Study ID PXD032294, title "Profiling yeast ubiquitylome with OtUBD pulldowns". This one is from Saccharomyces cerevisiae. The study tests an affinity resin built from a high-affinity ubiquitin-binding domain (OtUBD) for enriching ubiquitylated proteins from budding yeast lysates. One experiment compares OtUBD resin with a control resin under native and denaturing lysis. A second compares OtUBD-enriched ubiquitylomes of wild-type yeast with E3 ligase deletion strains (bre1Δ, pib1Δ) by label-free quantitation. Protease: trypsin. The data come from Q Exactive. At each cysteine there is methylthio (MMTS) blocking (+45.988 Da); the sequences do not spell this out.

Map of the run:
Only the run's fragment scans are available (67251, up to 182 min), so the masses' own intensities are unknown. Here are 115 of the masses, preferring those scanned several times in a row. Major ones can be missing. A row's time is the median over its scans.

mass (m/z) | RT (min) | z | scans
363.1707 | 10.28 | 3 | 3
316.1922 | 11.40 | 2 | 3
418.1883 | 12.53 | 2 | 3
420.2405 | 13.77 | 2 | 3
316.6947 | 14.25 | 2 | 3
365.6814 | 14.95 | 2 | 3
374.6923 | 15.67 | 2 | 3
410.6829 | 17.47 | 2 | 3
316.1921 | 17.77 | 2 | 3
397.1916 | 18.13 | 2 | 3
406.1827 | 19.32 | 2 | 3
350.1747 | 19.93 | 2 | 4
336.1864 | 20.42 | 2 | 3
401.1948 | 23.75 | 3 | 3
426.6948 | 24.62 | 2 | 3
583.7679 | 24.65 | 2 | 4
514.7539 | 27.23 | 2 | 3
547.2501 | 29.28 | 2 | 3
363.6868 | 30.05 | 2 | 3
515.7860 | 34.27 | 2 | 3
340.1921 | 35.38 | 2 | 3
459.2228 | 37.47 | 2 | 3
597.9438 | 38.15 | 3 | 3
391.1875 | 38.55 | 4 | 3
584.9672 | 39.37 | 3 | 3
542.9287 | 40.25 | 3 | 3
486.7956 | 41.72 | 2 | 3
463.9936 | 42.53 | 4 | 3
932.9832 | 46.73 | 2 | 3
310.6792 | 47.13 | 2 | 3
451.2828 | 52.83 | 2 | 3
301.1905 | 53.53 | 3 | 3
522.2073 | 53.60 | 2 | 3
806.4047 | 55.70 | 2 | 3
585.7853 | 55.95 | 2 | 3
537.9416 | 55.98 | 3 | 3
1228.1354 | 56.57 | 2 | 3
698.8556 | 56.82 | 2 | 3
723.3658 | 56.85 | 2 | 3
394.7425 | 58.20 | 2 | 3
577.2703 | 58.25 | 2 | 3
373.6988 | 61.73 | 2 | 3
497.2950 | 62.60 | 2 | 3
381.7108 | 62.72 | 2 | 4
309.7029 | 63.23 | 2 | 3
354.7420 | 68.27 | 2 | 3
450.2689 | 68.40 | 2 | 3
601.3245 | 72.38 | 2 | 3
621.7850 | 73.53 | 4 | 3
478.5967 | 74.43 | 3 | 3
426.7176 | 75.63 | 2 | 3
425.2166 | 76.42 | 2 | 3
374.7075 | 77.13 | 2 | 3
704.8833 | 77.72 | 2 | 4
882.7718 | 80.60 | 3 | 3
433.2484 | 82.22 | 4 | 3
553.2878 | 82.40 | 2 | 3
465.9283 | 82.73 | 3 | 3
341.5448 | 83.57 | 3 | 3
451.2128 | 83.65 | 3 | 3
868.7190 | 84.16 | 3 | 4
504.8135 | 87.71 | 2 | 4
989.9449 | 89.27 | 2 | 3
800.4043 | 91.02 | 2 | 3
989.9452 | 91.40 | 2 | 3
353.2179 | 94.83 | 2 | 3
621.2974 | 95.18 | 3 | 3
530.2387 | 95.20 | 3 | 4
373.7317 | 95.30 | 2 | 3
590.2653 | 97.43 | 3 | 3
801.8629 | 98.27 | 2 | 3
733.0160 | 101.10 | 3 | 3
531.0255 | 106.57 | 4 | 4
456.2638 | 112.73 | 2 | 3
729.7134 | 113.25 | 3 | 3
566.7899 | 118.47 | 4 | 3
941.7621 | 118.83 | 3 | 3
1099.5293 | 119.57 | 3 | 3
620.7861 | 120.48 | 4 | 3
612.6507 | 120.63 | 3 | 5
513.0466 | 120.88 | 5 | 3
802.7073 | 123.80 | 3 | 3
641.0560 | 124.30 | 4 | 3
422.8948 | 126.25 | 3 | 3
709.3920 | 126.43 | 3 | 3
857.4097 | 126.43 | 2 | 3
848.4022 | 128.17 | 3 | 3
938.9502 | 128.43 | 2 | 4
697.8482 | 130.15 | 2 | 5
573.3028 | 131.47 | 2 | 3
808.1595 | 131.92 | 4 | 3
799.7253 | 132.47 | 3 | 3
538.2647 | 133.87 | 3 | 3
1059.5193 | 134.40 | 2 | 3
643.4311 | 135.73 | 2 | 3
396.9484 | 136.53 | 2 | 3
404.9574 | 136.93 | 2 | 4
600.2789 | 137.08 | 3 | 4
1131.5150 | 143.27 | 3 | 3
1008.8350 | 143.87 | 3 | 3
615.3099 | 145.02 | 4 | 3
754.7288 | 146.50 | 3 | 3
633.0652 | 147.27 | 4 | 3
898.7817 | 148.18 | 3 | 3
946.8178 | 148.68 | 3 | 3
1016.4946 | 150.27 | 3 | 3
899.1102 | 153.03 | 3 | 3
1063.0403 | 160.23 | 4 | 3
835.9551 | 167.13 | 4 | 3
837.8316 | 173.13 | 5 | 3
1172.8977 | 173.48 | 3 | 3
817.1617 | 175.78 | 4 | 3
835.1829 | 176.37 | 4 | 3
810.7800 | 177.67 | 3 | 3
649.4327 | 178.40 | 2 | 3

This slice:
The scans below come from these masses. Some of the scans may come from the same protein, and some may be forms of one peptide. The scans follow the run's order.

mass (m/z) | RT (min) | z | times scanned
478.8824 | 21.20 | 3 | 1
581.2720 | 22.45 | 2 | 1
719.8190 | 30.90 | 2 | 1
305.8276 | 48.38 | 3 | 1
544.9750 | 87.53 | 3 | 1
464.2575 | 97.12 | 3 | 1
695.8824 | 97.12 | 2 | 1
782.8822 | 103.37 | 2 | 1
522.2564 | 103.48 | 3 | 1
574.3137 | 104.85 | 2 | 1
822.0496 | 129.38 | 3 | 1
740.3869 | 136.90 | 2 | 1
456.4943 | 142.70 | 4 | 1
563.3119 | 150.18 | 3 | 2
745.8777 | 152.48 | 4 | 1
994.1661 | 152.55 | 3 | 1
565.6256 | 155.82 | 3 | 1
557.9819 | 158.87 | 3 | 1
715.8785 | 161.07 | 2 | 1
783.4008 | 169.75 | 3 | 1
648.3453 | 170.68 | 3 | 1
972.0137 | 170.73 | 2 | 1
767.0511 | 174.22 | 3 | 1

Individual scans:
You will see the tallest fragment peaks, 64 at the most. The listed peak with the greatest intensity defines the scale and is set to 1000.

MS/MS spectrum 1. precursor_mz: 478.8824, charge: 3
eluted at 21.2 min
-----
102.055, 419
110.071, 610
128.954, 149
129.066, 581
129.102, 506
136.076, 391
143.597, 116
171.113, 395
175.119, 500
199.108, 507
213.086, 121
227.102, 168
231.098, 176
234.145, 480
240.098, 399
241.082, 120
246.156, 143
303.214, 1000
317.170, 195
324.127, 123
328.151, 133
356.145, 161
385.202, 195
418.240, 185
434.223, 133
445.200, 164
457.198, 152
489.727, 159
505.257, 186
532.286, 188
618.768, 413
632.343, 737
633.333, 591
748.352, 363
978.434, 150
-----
Sequence: TPEETEDTNDKR (near certain, 99%)
Protein: ADP-ribosylation factor guanine nucleotide-exchange factor SEC7 (SEC7, P11075)
Ion assignments: immonium E (102.06), y2-NH3++ (143.60), a2+ (171.11), y1+ (175.12), b2+ (199.11), internal-ET-H2O (213.09), internal-PE (227.10), internal-ET (231.10), y2+ (303.21), y5++ (317.17), b3+ (328.15), internal-PEE (356.15), y3+ (418.24), y11+++ (445.20), b4+ (457.20), y8++ (489.73), y4+ (532.29), y10++ (618.77), y5+ (633.33), y6+ (748.35), y8+ (978.43)

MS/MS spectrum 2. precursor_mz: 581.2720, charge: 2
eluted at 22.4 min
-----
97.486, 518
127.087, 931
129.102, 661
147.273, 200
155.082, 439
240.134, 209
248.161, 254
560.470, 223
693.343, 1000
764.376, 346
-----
Sequence: GPENAGSTAETK (very likely, 90%)
Protein: ADP-ribosylation factor guanine nucleotide-exchange factor SEC7 (SEC7, P11075)
Ion assignments: a2+ (127.09), y1-H2O+ (129.10), b2+ (155.08), y2+ (248.16), y7+ (693.34), y8+ (764.38)

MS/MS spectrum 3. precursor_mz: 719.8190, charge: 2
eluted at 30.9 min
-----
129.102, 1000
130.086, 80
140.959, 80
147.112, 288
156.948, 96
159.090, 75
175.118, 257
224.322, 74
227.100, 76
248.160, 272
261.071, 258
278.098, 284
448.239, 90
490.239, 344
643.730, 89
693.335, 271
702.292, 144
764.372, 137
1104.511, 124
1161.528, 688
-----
Compared with scan 2, this peptide measures about 277.09 Da heavier. Shared peaks include that scan's y2+, y7+ and y8+.
Sequence: CKGPENAGSTAETK (near certain, 99%)
Protein: ADP-ribosylation factor guanine nucleotide-exchange factor SEC7 (SEC7, P11075)
Ion assignments: y1-H2O+ (129.10), y1-NH3+ (130.09), y1+ (147.11), internal-PE (227.10), y2+ (248.16), b2-NH3+ (261.07), b2+ (278.10), y4+ (448.24), y7+ (693.34), y8+ (764.37), y11+ (1104.51), y12+ (1161.53)

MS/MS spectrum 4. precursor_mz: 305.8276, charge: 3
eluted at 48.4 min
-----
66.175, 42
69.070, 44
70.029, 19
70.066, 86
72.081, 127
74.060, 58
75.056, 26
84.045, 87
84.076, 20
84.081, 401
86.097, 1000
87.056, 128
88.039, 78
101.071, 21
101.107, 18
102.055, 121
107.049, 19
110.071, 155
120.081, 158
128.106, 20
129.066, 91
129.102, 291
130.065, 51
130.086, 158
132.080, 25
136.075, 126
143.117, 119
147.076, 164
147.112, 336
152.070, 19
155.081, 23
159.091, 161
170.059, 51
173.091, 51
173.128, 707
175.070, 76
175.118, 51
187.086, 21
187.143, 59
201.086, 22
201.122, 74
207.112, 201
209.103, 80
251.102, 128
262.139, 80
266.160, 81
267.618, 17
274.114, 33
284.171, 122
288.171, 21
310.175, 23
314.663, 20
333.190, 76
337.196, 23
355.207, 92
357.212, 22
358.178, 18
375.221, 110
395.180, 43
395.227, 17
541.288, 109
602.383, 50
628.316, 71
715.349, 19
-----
Sequence: SLSSWAHK (near certain, 99%)
Protein: ADP-ribosylation factor guanine nucleotide-exchange factor SEC7 (SEC7, P11075)
Ion assignments: y1++ (74.06), immonium K-NH3 (84.08), immonium L/I (86.10), immonium K (101.11), immonium H (110.07), y1-H2O+ (129.10), y1-NH3+ (130.09), internal-SS-CO (147.08), y1+ (147.11), immonium W (159.09), a2+ (173.13), internal-SS (175.07), b2+ (201.12), internal-AH (209.10), y2-H2O+ (266.16), y2+ (284.17), y5++ (314.66), y3-H2O+ (337.20), y3+ (355.21), y6++ (358.18), internal-WAH (395.18), y4+ (541.29), y5+ (628.32), y6+ (715.35)

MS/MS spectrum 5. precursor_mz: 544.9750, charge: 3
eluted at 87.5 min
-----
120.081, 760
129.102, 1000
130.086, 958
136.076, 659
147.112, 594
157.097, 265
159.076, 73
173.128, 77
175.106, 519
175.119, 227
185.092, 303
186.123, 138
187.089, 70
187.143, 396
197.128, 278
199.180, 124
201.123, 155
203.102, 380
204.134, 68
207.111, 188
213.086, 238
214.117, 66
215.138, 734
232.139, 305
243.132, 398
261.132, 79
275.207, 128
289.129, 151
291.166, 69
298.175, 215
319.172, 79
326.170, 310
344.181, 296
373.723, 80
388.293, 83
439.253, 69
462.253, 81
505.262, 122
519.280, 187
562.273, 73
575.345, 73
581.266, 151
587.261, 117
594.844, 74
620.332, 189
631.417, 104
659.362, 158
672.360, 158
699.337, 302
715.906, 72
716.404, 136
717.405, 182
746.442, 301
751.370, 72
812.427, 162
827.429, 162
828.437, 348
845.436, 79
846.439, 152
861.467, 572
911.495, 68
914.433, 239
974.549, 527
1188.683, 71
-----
Sequence: TTLETILN(deam)DKDIKK (near certain, 99%)
Protein: ADP-ribosylation factor guanine nucleotide-exchange factor SEC7 (SEC7, P11075)
Ion assignments: y1-H2O+ (129.10), y1-NH3+ (130.09), y1+ (147.11), a2+ (175.11), b2-H2O+ (185.09), b2+ (203.10), y2+ (275.21), b3-H2O+ (298.18), internal-TLE-H2O (326.17), internal-TLE (344.18), y6++ (373.72), y3+ (388.29), y10++ (594.84), y5+ (631.42), b6+ (659.36), y12++ (715.91), y6+ (746.44), y7+ (861.47), y8+ (974.55), y10+ (1188.68)

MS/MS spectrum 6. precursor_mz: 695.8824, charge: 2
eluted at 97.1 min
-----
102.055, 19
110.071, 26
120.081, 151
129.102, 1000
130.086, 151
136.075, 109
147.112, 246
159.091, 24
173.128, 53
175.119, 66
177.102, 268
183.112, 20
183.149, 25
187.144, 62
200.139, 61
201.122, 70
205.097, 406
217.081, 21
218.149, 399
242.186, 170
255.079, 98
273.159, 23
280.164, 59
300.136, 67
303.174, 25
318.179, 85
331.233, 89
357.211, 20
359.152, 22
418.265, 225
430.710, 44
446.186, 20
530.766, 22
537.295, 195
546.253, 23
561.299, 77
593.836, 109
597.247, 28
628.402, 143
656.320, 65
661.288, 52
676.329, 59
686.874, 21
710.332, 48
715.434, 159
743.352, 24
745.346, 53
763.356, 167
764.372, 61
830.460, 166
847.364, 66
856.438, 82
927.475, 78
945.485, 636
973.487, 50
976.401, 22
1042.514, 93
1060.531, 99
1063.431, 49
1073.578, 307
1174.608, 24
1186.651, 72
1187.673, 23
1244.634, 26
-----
Sequence: GFLKDDSPISIAK (near certain, 99%)
Protein: ADP-ribosylation factor guanine nucleotide-exchange factor SEC7 (SEC7, P11075)
Ion assignments: immonium F (120.08), y1-H2O+ (129.10), y1-NH3+ (130.09), y1+ (147.11), a2+ (177.10), y2-H2O+ (200.14), y2-NH3+ (201.12), b2+ (205.10), y2+ (218.15), internal-LK (242.19), b3+ (318.18), y3+ (331.23), internal-LKD (357.21), internal-KDD (359.15), y4+ (418.27), b8++ (430.71), internal-KDDS (446.19), b10++ (530.77), y10++ (537.30), b5+ (561.30), y11++ (593.84), y6+ (628.40), b6+ (676.33), precursor-H2O++ (686.87), y7+ (715.43), b7-H2O+ (745.35), b7+ (763.36), y8+ (830.46), y9-H2O+ (927.48), y9+ (945.49), b9+ (973.49), b10-H2O+ (1042.51), b10+ (1060.53), y10+ (1073.58), y11+ (1186.65), b12+ (1244.63)

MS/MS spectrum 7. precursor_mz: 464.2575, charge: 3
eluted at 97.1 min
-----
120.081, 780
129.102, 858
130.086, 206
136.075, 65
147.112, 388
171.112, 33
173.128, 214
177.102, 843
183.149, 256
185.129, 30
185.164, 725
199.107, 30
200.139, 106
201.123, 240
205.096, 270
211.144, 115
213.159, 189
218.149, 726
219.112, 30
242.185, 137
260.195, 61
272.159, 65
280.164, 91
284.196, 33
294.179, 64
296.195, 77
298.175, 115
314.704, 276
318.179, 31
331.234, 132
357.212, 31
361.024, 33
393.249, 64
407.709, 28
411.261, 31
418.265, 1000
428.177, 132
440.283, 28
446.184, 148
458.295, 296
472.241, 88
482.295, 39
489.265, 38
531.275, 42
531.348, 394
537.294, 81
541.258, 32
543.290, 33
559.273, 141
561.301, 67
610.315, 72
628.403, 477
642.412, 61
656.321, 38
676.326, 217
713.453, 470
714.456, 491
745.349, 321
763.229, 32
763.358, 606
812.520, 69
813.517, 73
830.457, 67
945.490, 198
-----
The same neutral mass as scan 6, at another charge and at about the same time. Recurring here: that scan's y1+, y2+, y3+, y4+, y6+, y8+, y9+ and y10++.
Sequence: GFLKDDSPISIAK (near certain, 99%)
Protein: ADP-ribosylation factor guanine nucleotide-exchange factor SEC7 (SEC7, P11075)
Ion assignments: immonium F (120.08), y1-H2O+ (129.10), y1-NH3+ (130.09), y1+ (147.11), a2+ (177.10), internal-PI-CO (183.15), internal-IA (185.13), y2-H2O+ (200.14), y2-NH3+ (201.12), b2+ (205.10), internal-PI (211.14), y2+ (218.15), internal-LK (242.19), internal-SIA (272.16), internal-SPI-H2O (280.16), internal-SPI (298.18), y6++ (314.70), b3+ (318.18), y3+ (331.23), internal-LKD (357.21), internal-PISI (411.26), y4+ (418.27), internal-KDDS (446.18), internal-LKDD (472.24), internal-PISIA (482.30), y5+ (531.35), y10++ (537.29), b5-H2O+ (543.29), b5+ (561.30), y6+ (628.40), b6+ (676.33), b7-H2O+ (745.35), b7+ (763.36), y8+ (830.46), y9+ (945.49)

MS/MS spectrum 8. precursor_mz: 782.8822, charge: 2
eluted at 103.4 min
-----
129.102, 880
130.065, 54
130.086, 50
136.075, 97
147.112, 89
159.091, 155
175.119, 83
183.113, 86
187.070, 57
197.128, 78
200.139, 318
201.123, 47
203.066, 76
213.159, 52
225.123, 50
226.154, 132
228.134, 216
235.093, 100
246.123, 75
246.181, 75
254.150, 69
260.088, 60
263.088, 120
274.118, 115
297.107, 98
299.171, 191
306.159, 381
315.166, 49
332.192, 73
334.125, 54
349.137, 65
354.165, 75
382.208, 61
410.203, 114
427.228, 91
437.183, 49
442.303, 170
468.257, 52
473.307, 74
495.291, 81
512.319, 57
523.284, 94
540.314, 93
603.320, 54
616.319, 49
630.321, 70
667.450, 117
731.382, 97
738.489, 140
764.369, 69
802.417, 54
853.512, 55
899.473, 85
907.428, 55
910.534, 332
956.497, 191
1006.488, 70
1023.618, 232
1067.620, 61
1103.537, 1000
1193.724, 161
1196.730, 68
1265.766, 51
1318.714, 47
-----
Sequence: ICAKPLETELDMR (near certain, 99%)
Protein: ADP-ribosylation factor guanine nucleotide-exchange factor SEC7 (SEC7, P11075)
Ion assignments: y1+ (175.12), a2+ (235.09), b2+ (263.09), y2+ (306.16), b3+ (334.13), internal-CAK (349.14), y10++ (616.32), y8+ (1006.49), y9+ (1103.54)

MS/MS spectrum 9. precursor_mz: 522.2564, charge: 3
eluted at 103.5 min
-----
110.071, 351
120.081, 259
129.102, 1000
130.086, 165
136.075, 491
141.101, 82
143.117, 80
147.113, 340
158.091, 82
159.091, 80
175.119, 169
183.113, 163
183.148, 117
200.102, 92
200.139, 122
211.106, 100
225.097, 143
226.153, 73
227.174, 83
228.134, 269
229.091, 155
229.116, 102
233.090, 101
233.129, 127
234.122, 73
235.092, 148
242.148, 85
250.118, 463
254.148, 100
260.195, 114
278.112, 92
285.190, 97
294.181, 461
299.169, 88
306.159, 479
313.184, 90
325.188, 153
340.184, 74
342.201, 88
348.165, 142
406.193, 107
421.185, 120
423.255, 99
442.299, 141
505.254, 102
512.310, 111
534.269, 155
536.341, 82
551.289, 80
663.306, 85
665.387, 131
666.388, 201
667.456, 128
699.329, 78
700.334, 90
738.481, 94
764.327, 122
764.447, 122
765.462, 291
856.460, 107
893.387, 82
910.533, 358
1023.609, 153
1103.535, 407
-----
The same neutral mass as scan 8, at another charge and at about the same time. Shared peaks include scan 8's y1+, y2+ and y9+.
Sequence: ICAKPLETELDMR (near certain, 99%)
Protein: ADP-ribosylation factor guanine nucleotide-exchange factor SEC7 (SEC7, P11075)
Ion assignments: y1-NH3+ (158.09), y1+ (175.12), a2+ (235.09), y2+ (306.16), y3+ (421.19), y4+ (534.27), y5+ (663.31), y9+ (1103.54)

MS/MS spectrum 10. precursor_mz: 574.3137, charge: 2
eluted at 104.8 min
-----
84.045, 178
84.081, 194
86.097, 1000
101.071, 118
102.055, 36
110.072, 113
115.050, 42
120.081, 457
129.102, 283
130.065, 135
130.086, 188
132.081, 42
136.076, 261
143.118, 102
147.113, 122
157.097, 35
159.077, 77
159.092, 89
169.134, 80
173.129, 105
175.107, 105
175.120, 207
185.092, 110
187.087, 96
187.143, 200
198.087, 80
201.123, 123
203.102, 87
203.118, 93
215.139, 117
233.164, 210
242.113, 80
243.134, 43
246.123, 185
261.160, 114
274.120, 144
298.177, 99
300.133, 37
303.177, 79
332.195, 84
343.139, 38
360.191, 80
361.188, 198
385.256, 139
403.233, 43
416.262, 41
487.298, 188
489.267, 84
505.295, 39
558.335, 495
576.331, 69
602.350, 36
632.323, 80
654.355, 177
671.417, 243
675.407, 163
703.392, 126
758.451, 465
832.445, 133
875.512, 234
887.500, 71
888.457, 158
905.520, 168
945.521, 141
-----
Relative to scan 5, this peptide measures about 485.29 Da lighter. Recurring here: scan 5's b2+ and y1+. Moved by the same mass: scan 5's y8+ to 489.27 (y4+ here), y10+ to 703.39 (y6+ here).
Sequence: TTLETILNDK (near certain, 99%)
Protein: ADP-ribosylation factor guanine nucleotide-exchange factor SEC7 (SEC7, P11075)
Ion assignments: immonium E-H2O (84.05), immonium K-NH3 (84.08), immonium L/I (86.10), immonium E (102.06), y1-H2O+ (129.10), y1-NH3+ (130.09), y1+ (147.11), a2+ (175.11), b2-H2O+ (185.09), b2+ (203.10), b3-H2O+ (298.18), y4+ (489.27), y5+ (602.35), y6+ (703.39), y7+ (832.45), y8+ (945.52)

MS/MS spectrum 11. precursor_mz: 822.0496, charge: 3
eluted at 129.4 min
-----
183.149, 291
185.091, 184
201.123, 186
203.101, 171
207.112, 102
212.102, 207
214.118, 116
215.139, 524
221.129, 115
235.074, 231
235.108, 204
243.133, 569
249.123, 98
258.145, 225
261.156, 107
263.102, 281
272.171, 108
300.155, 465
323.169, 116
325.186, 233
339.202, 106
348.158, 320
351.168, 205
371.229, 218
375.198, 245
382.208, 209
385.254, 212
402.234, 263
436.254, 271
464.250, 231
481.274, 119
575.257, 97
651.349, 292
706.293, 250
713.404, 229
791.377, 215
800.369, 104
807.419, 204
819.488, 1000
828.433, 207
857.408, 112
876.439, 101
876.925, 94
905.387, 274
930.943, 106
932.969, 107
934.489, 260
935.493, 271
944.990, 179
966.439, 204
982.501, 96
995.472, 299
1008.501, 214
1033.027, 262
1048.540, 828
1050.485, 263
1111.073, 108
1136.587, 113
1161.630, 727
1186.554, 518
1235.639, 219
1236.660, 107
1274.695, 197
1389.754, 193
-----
Sequence: M(ox)SLQEFLENNEGIDN(deam)GRDLPR (likely, 75%); anything else (long shot, 25%)
Protein: ADP-ribosylation factor guanine nucleotide-exchange factor SEC7 (SEC7, P11075), if the peptide is right
Ion assignments: b2+ (235.07), y2+ (272.17), b3+ (348.16), y3+ (385.25), y6+ (713.40), y14++ (800.37), y7+ (828.43), y18-NH3++ (1050.49)

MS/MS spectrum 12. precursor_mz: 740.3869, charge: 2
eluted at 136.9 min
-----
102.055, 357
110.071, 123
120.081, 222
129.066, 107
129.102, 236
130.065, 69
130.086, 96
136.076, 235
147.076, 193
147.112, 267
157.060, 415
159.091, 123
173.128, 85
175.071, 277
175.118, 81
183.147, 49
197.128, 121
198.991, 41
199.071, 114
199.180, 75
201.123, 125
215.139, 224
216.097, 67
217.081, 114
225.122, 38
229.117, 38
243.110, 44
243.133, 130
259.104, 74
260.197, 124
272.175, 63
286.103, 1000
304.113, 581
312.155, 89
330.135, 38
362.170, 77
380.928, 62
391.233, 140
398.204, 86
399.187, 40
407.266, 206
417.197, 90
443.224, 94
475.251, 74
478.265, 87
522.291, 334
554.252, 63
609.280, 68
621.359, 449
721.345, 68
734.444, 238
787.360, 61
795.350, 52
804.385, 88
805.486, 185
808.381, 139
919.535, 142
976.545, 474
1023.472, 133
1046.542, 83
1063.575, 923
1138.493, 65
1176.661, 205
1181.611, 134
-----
Sequence: SSELSGNAIVDFIK (near certain, 99%)
Protein: ADP-ribosylation factor guanine nucleotide-exchange factor SEC7 (SEC7, P11075)
Ion assignments: immonium E (102.06), immonium F (120.08), y1-H2O+ (129.10), y1-NH3+ (130.09), a2+ (147.08), y1+ (147.11), b2-H2O+ (157.06), internal-LS-CO (173.13), b2+ (175.07), internal-SE-H2O (199.07), internal-LS (201.12), internal-EL-CO (215.14), internal-SE (217.08), internal-EL-H2O (225.12), internal-GNA (243.11), internal-EL (243.13), internal-SGN (259.10), y2+ (260.20), b3-H2O+ (286.10), b3+ (304.11), internal-VDF (362.17), b4-H2O+ (399.19), y3+ (407.27), b4+ (417.20), internal-IVDF (475.25), y4+ (522.29), y5+ (621.36), y6+ (734.44), y7+ (805.49), y9+ (976.55), y10-NH3+ (1046.54), y10+ (1063.58), y11+ (1176.66)

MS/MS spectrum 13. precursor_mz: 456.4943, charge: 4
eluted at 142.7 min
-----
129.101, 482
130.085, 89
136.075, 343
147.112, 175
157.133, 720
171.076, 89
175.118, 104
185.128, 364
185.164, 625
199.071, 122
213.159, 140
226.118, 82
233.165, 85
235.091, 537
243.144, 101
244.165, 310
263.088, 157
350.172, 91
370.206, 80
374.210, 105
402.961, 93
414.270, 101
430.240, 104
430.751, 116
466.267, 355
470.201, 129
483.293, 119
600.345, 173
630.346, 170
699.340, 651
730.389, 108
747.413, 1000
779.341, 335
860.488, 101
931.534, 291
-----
Sequence: KTALSECIAIFNNKPK (near certain, 99%)
Protein: ADP-ribosylation factor guanine nucleotide-exchange factor SEC7 (SEC7, P11075)
Ion assignments: y1-H2O+ (129.10), y1-NH3+ (130.09), y1+ (147.11), internal-AL-CO (157.13), internal-AL (185.13), internal-CI-CO (235.09), internal-NK (243.14), y2+ (244.17), internal-CI (263.09), y6++ (374.21), b4+ (414.27), y7++ (430.75), y8++ (466.27), b5-H2O+ (483.29), y5+ (600.35), b6+ (630.35), y6-NH3+ (730.39), y6+ (747.41), b7+ (779.34), y7+ (860.49), y8+ (931.53)

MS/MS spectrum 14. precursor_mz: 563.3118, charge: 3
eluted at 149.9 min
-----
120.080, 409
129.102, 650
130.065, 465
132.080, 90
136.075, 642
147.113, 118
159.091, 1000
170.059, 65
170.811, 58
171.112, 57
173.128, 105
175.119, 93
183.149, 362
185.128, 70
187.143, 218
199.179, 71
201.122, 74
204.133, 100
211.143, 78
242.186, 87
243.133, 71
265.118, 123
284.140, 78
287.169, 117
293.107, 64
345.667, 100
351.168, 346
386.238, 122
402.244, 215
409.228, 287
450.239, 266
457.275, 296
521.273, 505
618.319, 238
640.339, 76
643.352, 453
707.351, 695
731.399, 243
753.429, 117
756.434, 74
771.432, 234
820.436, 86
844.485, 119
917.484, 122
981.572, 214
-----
Sequence: IKLEWTPLWAVM(ox)GK (near certain, 99%)
Protein: ADP-ribosylation factor guanine nucleotide-exchange factor SEC7 (SEC7, P11075)
Ion assignments: y1-H2O+ (129.10), y1+ (147.11), immonium W (159.09), y2+ (204.13), b2+ (242.19), y3-CH4SO+ (287.17), y6-NH3++ (345.67), y3+ (351.17), y4-CH4SO+ (386.24), y4+ (450.24), y5-CH4SO+ (457.28), y5+ (521.27), y6-CH4SO+ (643.35), y6+ (707.35), b6-H2O+ (753.43), y7-CH4SO+ (756.43), b6+ (771.43), y7+ (820.44), y8+ (917.48), b8+ (981.57)

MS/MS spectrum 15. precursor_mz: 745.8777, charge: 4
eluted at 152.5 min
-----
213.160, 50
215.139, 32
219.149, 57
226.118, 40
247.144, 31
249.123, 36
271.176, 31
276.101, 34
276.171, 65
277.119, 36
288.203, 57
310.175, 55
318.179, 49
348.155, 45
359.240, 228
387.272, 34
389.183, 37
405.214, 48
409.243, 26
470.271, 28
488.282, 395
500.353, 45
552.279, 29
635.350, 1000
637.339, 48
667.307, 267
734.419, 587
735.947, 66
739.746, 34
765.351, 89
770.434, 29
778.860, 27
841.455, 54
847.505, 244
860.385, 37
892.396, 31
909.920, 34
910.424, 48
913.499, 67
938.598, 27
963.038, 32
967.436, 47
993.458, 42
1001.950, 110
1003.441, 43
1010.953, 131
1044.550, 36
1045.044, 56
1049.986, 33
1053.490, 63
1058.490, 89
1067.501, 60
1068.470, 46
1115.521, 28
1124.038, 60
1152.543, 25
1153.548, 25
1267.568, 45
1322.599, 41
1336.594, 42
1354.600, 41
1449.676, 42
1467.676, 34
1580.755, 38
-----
Sequence: FKEFDPQTTNNPHYVDSILVFEALR (near certain, 99%)
Protein: ADP-ribosylation factor guanine nucleotide-exchange factor SEC7 (SEC7, P11075)
Ion assignments: internal-LV (213.16), internal-VF-CO (219.15), internal-PQ (226.12), internal-VF (247.14), internal-EF-CO (249.12), y2-NH3+ (271.18), b2+ (276.17), internal-EF (277.12), y2+ (288.20), y5++ (318.18), internal-FEA (348.16), y3+ (359.24), b3+ (405.21), y4-H2O+ (470.27), y4+ (488.28), b4+ (552.28), y5+ (635.35), b5+ (667.31), y6+ (734.42), b13++ (778.86), y7+ (847.51), b14++ (860.39), b15++ (909.92), b15++ 13C (910.42), b16++ (967.44), b8+ (993.46), b17-H2O++ (1001.95), b17++ (1010.95), y18++ (1045.04), b18-H2O++ (1058.49), b18++ (1067.50), b19-NH3++ (1115.52), b19++ (1124.04), b11+ (1322.60)

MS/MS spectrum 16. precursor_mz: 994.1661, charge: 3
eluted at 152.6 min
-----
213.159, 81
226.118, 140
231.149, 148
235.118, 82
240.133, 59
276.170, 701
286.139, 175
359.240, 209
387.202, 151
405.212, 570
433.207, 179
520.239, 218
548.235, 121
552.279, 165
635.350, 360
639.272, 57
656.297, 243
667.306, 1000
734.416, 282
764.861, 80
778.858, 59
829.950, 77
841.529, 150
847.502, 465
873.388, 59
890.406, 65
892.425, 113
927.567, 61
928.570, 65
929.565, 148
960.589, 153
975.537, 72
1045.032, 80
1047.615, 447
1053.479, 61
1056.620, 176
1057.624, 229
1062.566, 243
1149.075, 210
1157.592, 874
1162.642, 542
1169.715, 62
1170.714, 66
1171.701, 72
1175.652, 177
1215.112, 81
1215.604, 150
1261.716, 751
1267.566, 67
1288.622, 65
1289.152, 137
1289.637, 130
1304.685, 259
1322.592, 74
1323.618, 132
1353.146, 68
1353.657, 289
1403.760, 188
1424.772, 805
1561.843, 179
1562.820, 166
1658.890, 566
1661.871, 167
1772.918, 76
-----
Same neutral mass as scan 15, at another charge and at about the same time. Recurring here: scan 15's b5+, b11+, b13++, y3+, y5+, y6+, y7+ and y18++.
Sequence: FKEFDPQTTNNPHYVDSILVFEALR (near certain, 99%)
Protein: ADP-ribosylation factor guanine nucleotide-exchange factor SEC7 (SEC7, P11075)
Ion assignments: internal-LV (213.16), internal-PQ (226.12), internal-PH (235.12), b2+ (276.17), y3+ (359.24), b3-H2O+ (387.20), b3+ (405.21), internal-KEFD (520.24), b4+ (552.28), y5+ (635.35), internal-PQTTNN (656.30), b5+ (667.31), y6+ (734.42), b13++ (778.86), y14++ (829.95), y7+ (847.50), b7+ (892.43), y8+ (960.59), y18++ (1045.03), y9+ (1047.62), y20-NH3++ (1149.08), y20++ (1157.59), y10+ (1162.64), y21++ (1215.11), y21++ 13C (1215.60), y11+ (1261.72), b11+ (1322.59), y23++ (1353.15), y12+ (1424.77), y13+ (1561.84), y14+ (1658.89), y15+ (1772.92)

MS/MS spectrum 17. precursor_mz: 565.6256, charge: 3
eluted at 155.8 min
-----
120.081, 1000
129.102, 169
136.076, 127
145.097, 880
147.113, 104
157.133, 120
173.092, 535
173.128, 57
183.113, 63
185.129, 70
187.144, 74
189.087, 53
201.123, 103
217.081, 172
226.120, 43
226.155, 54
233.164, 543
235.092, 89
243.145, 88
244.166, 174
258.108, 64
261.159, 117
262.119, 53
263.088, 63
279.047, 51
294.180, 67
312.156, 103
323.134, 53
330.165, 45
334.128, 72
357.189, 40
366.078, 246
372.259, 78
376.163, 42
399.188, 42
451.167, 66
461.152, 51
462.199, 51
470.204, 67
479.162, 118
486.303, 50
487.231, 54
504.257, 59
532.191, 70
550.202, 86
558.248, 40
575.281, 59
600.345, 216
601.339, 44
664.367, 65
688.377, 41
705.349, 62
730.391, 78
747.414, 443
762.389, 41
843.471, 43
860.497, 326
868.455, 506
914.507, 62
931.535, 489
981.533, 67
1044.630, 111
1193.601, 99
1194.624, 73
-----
Compared with scan 13, this peptide measures about 128.09 Da lighter. Recurring here: scan 13's y1+, y2+, y5+, y6+, y7+ and y8+.
Sequence: TALSECIAIFNNKPK (near certain, 99%)
Protein: ADP-ribosylation factor guanine nucleotide-exchange factor SEC7 (SEC7, P11075)
Ion assignments: immonium F (120.08), y1-H2O+ (129.10), a2+ (145.10), y1+ (147.11), internal-AL-CO (157.13), b2+ (173.09), internal-LS-CO (173.13), internal-LS-H2O (183.11), internal-AL (185.13), internal-SE-CO (189.09), internal-LS (201.12), internal-SE (217.08), y2-H2O+ (226.16), internal-IF-CO (233.16), internal-CI-CO (235.09), internal-NK (243.15), y2+ (244.17), internal-IF (261.16), internal-FN (262.12), internal-CI (263.09), internal-EC (279.05), internal-LSE-H2O (312.16), internal-LSE (330.17), internal-NNK (357.19), internal-SEC (366.08), y3+ (372.26), internal-FNN (376.16), internal-LSEC (479.16), y4+ (486.30), internal-FNNK (504.26), y5+ (600.35), y12++ (705.35), y6-NH3+ (730.39), y6+ (747.41), y7-NH3+ (843.47), y7+ (860.50), y8-NH3+ (914.51), y8+ (931.54)

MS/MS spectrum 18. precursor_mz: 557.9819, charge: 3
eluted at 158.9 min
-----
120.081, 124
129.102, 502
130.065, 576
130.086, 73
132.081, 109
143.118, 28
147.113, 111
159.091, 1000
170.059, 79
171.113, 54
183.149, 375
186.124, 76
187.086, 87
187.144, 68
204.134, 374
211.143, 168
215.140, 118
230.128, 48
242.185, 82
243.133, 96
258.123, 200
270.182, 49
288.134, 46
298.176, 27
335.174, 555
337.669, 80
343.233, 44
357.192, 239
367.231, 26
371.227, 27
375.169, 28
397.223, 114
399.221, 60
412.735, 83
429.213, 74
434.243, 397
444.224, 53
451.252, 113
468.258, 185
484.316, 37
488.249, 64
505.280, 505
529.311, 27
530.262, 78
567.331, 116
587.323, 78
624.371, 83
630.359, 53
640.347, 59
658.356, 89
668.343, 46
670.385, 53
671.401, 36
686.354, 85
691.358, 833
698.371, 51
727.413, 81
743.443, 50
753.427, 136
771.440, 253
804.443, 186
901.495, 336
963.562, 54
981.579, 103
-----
Relative to scan 14, this peptide measures about 15.99 Da lighter. Recurring here: that scan's b2+, b6+, b8+, y1+ and y2+. Shifted by that mass: scan 14's y3+ to 335.17, y4+ to 434.24, y5+ to 505.28, y6+ to 691.36, y7+ to 804.44.
Sequence: IKLEWTPLWAVMGK (near certain, 99%)
Protein: ADP-ribosylation factor guanine nucleotide-exchange factor SEC7 (SEC7, P11075)
Ion assignments: y1-H2O+ (129.10), y1-NH3+ (130.09), internal-AV-CO (143.12), y1+ (147.11), immonium W (159.09), internal-AV (171.11), internal-PL-CO (183.15), y2-H2O+ (186.12), y2+ (204.13), internal-PL (211.14), internal-LE-CO (215.14), internal-WA-CO (230.13), b2+ (242.19), internal-LE (243.13), internal-WA (258.12), internal-WT (288.13), y3+ (335.17), y6-NH3++ (337.67), internal-WAV (357.19), internal-KLE (371.23), internal-PLW (397.22), internal-LEW (429.21), y4+ (434.24), y8++ (451.25), internal-PLWA (468.26), b4+ (484.32), y5-NH3+ (488.25), y5+ (505.28), internal-LEWT (530.26), internal-PLWAV (567.33), b5+ (670.39), y6+ (691.36), internal-PLWAVM (698.37), a6+ (743.44), b6-H2O+ (753.43), b6+ (771.44), y7+ (804.44), y8+ (901.50), b8-H2O+ (963.56), b8+ (981.58)

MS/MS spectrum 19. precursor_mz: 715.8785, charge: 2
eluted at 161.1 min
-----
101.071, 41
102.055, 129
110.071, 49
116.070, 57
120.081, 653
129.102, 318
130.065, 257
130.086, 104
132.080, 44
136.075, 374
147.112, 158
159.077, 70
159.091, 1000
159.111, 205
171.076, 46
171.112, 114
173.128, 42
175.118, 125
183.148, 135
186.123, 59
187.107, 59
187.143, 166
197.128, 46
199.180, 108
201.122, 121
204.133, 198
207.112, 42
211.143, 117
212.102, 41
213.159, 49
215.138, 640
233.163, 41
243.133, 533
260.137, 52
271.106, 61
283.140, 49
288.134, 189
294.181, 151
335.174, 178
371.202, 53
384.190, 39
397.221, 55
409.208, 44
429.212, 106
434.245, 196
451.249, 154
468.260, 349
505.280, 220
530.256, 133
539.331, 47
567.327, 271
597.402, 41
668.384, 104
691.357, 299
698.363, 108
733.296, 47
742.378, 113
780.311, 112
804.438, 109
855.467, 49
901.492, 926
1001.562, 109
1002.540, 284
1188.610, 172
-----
Compared with scan 18, this peptide measures about 241.18 Da lighter. Shared peaks include scan 18's y2+, y3+, y4+, y5+, y6+, y7+, y8+ and y8++. Shifted by that mass: scan 18's b4+ to 243.13 (b2+ here), b5+ to 429.21 (b3+ here), b6+ to 530.26 (b4+ here).
Sequence: LEWTPLWAVMGK (near certain, 99%)
Protein: ADP-ribosylation factor guanine nucleotide-exchange factor SEC7 (SEC7, P11075)
Ion assignments: immonium E (102.06), y1-H2O+ (129.10), y1-NH3+ (130.09), y1+ (147.11), immonium W (159.09), internal-AV (171.11), internal-PL-CO (183.15), y2-H2O+ (186.12), y2-NH3+ (187.11), y2+ (204.13), internal-PL (211.14), a2+ (215.14), b2+ (243.13), internal-WT-CO (260.14), internal-WT (288.13), y3+ (335.17), internal-PLW (397.22), b3+ (429.21), y4+ (434.25), y8++ (451.25), internal-PLWA (468.26), y5+ (505.28), b4+ (530.26), internal-PLWAV (567.33), y6+ (691.36), internal-PLWAVM (698.36), y7+ (804.44), y8+ (901.49), y9+ (1002.54), y10+ (1188.61)

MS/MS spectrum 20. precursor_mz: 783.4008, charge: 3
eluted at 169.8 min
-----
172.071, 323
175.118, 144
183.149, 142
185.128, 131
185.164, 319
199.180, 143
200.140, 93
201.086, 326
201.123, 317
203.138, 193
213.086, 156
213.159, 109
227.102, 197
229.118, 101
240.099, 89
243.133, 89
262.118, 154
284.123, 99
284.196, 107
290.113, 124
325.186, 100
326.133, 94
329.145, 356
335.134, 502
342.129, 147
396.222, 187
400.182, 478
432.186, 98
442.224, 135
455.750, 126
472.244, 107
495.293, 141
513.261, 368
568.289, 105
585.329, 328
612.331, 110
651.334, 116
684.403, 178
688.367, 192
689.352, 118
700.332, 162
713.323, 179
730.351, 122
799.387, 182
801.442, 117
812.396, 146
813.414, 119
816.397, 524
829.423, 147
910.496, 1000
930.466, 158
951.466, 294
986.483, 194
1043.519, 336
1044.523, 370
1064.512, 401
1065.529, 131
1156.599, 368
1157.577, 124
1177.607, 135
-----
Sequence: DLPRDFLEGLFNEIANNEIK as its M+1 isotope (very likely, 85%); anything else (long shot, 15%)
Protein: ADP-ribosylation factor guanine nucleotide-exchange factor SEC7 (SEC7, P11075)
Ion assignments: a2+ (201.12), b2+ (229.12), b9-H2O++ (513.26), y6+ (688.37), y7+ (801.44), b8+ (986.48), b9+ (1043.52), y9+ (1044.52), b10+ (1156.60)

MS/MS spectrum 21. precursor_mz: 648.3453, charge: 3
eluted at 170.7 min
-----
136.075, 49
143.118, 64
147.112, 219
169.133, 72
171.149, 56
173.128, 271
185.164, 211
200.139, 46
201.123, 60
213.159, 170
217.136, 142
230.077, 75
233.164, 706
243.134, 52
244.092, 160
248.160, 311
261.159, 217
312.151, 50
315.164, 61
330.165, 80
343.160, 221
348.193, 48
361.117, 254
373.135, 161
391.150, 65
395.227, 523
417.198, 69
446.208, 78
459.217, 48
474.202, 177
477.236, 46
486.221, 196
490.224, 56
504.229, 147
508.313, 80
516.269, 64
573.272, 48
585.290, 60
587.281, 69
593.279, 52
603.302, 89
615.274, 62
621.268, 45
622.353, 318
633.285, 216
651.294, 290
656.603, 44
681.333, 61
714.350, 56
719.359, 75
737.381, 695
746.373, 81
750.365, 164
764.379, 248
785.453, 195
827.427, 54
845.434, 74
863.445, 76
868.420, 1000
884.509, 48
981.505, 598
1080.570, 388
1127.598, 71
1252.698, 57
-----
Sequence: FISSSELVVLMDNIFTK (near certain, 99%)
Protein: ADP-ribosylation factor guanine nucleotide-exchange factor SEC7 (SEC7, P11075)
Ion assignments: y1+ (147.11), internal-IS-CO (173.13), internal-LV-CO (185.16), internal-IS (201.12), internal-LV (213.16), internal-DN (230.08), a2+ (233.16), internal-EL (243.13), y2+ (248.16), b2+ (261.16), internal-SEL-H2O (312.15), internal-SEL (330.17), internal-DNI (343.16), b3+ (348.19), internal-MDN (361.12), y3+ (395.23), internal-SSEL (417.20), internal-LMDN (474.20), internal-DNIF (490.22), y4+ (508.31), y5+ (622.35), b6-H2O+ (633.29), b6+ (651.29), y6+ (737.38), b7-H2O+ (746.37), b7+ (764.38), b8-H2O+ (845.43), b8+ (863.45), y7+ (868.42), y8+ (981.51), y9+ (1080.57)

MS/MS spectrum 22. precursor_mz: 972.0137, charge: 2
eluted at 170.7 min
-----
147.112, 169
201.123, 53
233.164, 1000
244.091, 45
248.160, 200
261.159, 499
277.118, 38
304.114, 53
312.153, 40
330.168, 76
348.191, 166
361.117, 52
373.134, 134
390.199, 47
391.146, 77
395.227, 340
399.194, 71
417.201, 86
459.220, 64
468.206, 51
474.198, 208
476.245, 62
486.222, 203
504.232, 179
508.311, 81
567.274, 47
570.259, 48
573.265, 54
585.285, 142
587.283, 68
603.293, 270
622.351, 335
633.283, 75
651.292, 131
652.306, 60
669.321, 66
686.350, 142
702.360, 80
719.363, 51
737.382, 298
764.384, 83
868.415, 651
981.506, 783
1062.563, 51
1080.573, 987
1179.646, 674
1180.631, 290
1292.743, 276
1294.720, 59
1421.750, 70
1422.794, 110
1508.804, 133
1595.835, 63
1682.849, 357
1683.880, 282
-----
Same neutral mass as scan 21, in a different charge state and at about the same time. Recurring here: that scan's y2+, y3+, y4+, y5+, y6+, y7+, y8+ and y9+.
Sequence: FISSSELVVLMDNIFTK (near certain, 99%)
Protein: ADP-ribosylation factor guanine nucleotide-exchange factor SEC7 (SEC7, P11075)
Ion assignments: y1+ (147.11), internal-IS (201.12), a2+ (233.16), y2+ (248.16), b2+ (261.16), internal-SSE (304.11), b3+ (348.19), internal-MDN (361.12), internal-SSSE (391.15), y3+ (395.23), internal-LMDN (474.20), y4+ (508.31), y5+ (622.35), b6-H2O+ (633.28), b6+ (651.29), y6-H2O+ (719.36), y6+ (737.38), b7+ (764.38), y7+ (868.42), y8+ (981.51), y9-H2O+ (1062.56), y9+ (1080.57), y10+ (1179.65), y11+ (1292.74), y12+ (1421.75), y13+ (1508.80), y14+ (1595.84), y15+ (1682.85)

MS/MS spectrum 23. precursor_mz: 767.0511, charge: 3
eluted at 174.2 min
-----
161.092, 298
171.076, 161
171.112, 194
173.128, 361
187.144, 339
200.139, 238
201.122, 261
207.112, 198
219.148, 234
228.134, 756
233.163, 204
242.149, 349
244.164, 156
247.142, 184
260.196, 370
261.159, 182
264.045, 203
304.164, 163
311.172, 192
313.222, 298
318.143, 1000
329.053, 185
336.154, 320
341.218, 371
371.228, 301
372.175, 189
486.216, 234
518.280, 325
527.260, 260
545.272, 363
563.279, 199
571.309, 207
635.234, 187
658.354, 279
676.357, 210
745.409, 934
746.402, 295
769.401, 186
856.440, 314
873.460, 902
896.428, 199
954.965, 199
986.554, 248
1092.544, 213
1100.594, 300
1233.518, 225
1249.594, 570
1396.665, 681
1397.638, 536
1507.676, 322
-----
Sequence: TSFVGALVQFCNLQNLEEIK (near certain, 99%)
Protein: ADP-ribosylation factor guanine nucleotide-exchange factor SEC7 (SEC7, P11075)
Ion assignments: a2+ (161.09), b2-H2O+ (171.08), internal-VQ-CO (200.14), internal-FV-CO (219.15), internal-VQ (228.13), internal-LQ (242.15), internal-FV (247.14), y2+ (260.20), internal-CN (264.05), internal-FVG (304.16), b3-H2O+ (318.14), b3+ (336.15), internal-LVQ (341.22), y3-H2O+ (371.23), internal-LEE (372.18), internal-NLEE (486.22), y4+ (518.28), b6-H2O+ (545.27), b6+ (563.28), b7-H2O+ (658.35), b7+ (676.36), y6+ (745.41), y7-NH3+ (856.44), y7+ (873.46), y8+ (986.55), y9+ (1100.59), y10+ (1249.59), y11+ (1396.67), y12-NH3+ (1507.68)

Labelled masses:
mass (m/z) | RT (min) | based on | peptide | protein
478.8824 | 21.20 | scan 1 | TPEETEDTNDKR | SEC7
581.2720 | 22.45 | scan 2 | GPENAGSTAETK | SEC7
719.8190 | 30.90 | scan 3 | CKGPENAGSTAETK | SEC7
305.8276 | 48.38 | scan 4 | SLSSWAHK | SEC7
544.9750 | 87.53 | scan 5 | TTLETILN(deam)DKDIKK | SEC7
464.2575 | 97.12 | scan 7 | GFLKDDSPISIAK | SEC7
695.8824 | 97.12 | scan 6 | GFLKDDSPISIAK | SEC7
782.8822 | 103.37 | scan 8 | ICAKPLETELDMR | SEC7
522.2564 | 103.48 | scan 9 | ICAKPLETELDMR | SEC7
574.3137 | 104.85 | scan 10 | TTLETILNDK | SEC7
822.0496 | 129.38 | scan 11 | M(ox)SLQEFLENNEGIDN(deam)GRDLPR (uncertain) | SEC7, if the peptide is right
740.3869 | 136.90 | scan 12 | SSELSGNAIVDFIK | SEC7
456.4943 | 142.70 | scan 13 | KTALSECIAIFNNKPK | SEC7
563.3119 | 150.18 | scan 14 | IKLEWTPLWAVM(ox)GK | SEC7
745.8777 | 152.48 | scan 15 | FKEFDPQTTNNPHYVDSILVFEALR | SEC7
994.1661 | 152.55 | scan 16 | FKEFDPQTTNNPHYVDSILVFEALR | SEC7
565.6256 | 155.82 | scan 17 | TALSECIAIFNNKPK | SEC7
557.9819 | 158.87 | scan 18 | IKLEWTPLWAVMGK | SEC7
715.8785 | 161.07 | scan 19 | LEWTPLWAVMGK | SEC7
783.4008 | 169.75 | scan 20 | DLPRDFLEGLFNEIANNEIK as its M+1 isotope | SEC7
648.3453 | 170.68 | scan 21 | FISSSELVVLMDNIFTK | SEC7
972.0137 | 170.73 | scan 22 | FISSSELVVLMDNIFTK | SEC7
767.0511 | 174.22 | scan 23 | TSFVGALVQFCNLQNLEEIK | SEC7

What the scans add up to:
- Scans 1, 2, 3, 4, 5, 6, 7, 8, 9, 10, 12, 13, 14, 15, 16, 17, 18, 19, 20, 21, 22 and 23: 17 peptides of ADP-ribosylation factor guanine nucleotide-exchange factor SEC7 (SEC7, P11075). These scans cover residues 51-64, 76-87, 229-242, 257-281, 510-522, 746-753, 828-843, 853-865, 992-1011, 1137-1156, 1261-1291 and 1329-1342 of its 2009 residues. Scan 11 may belong here too.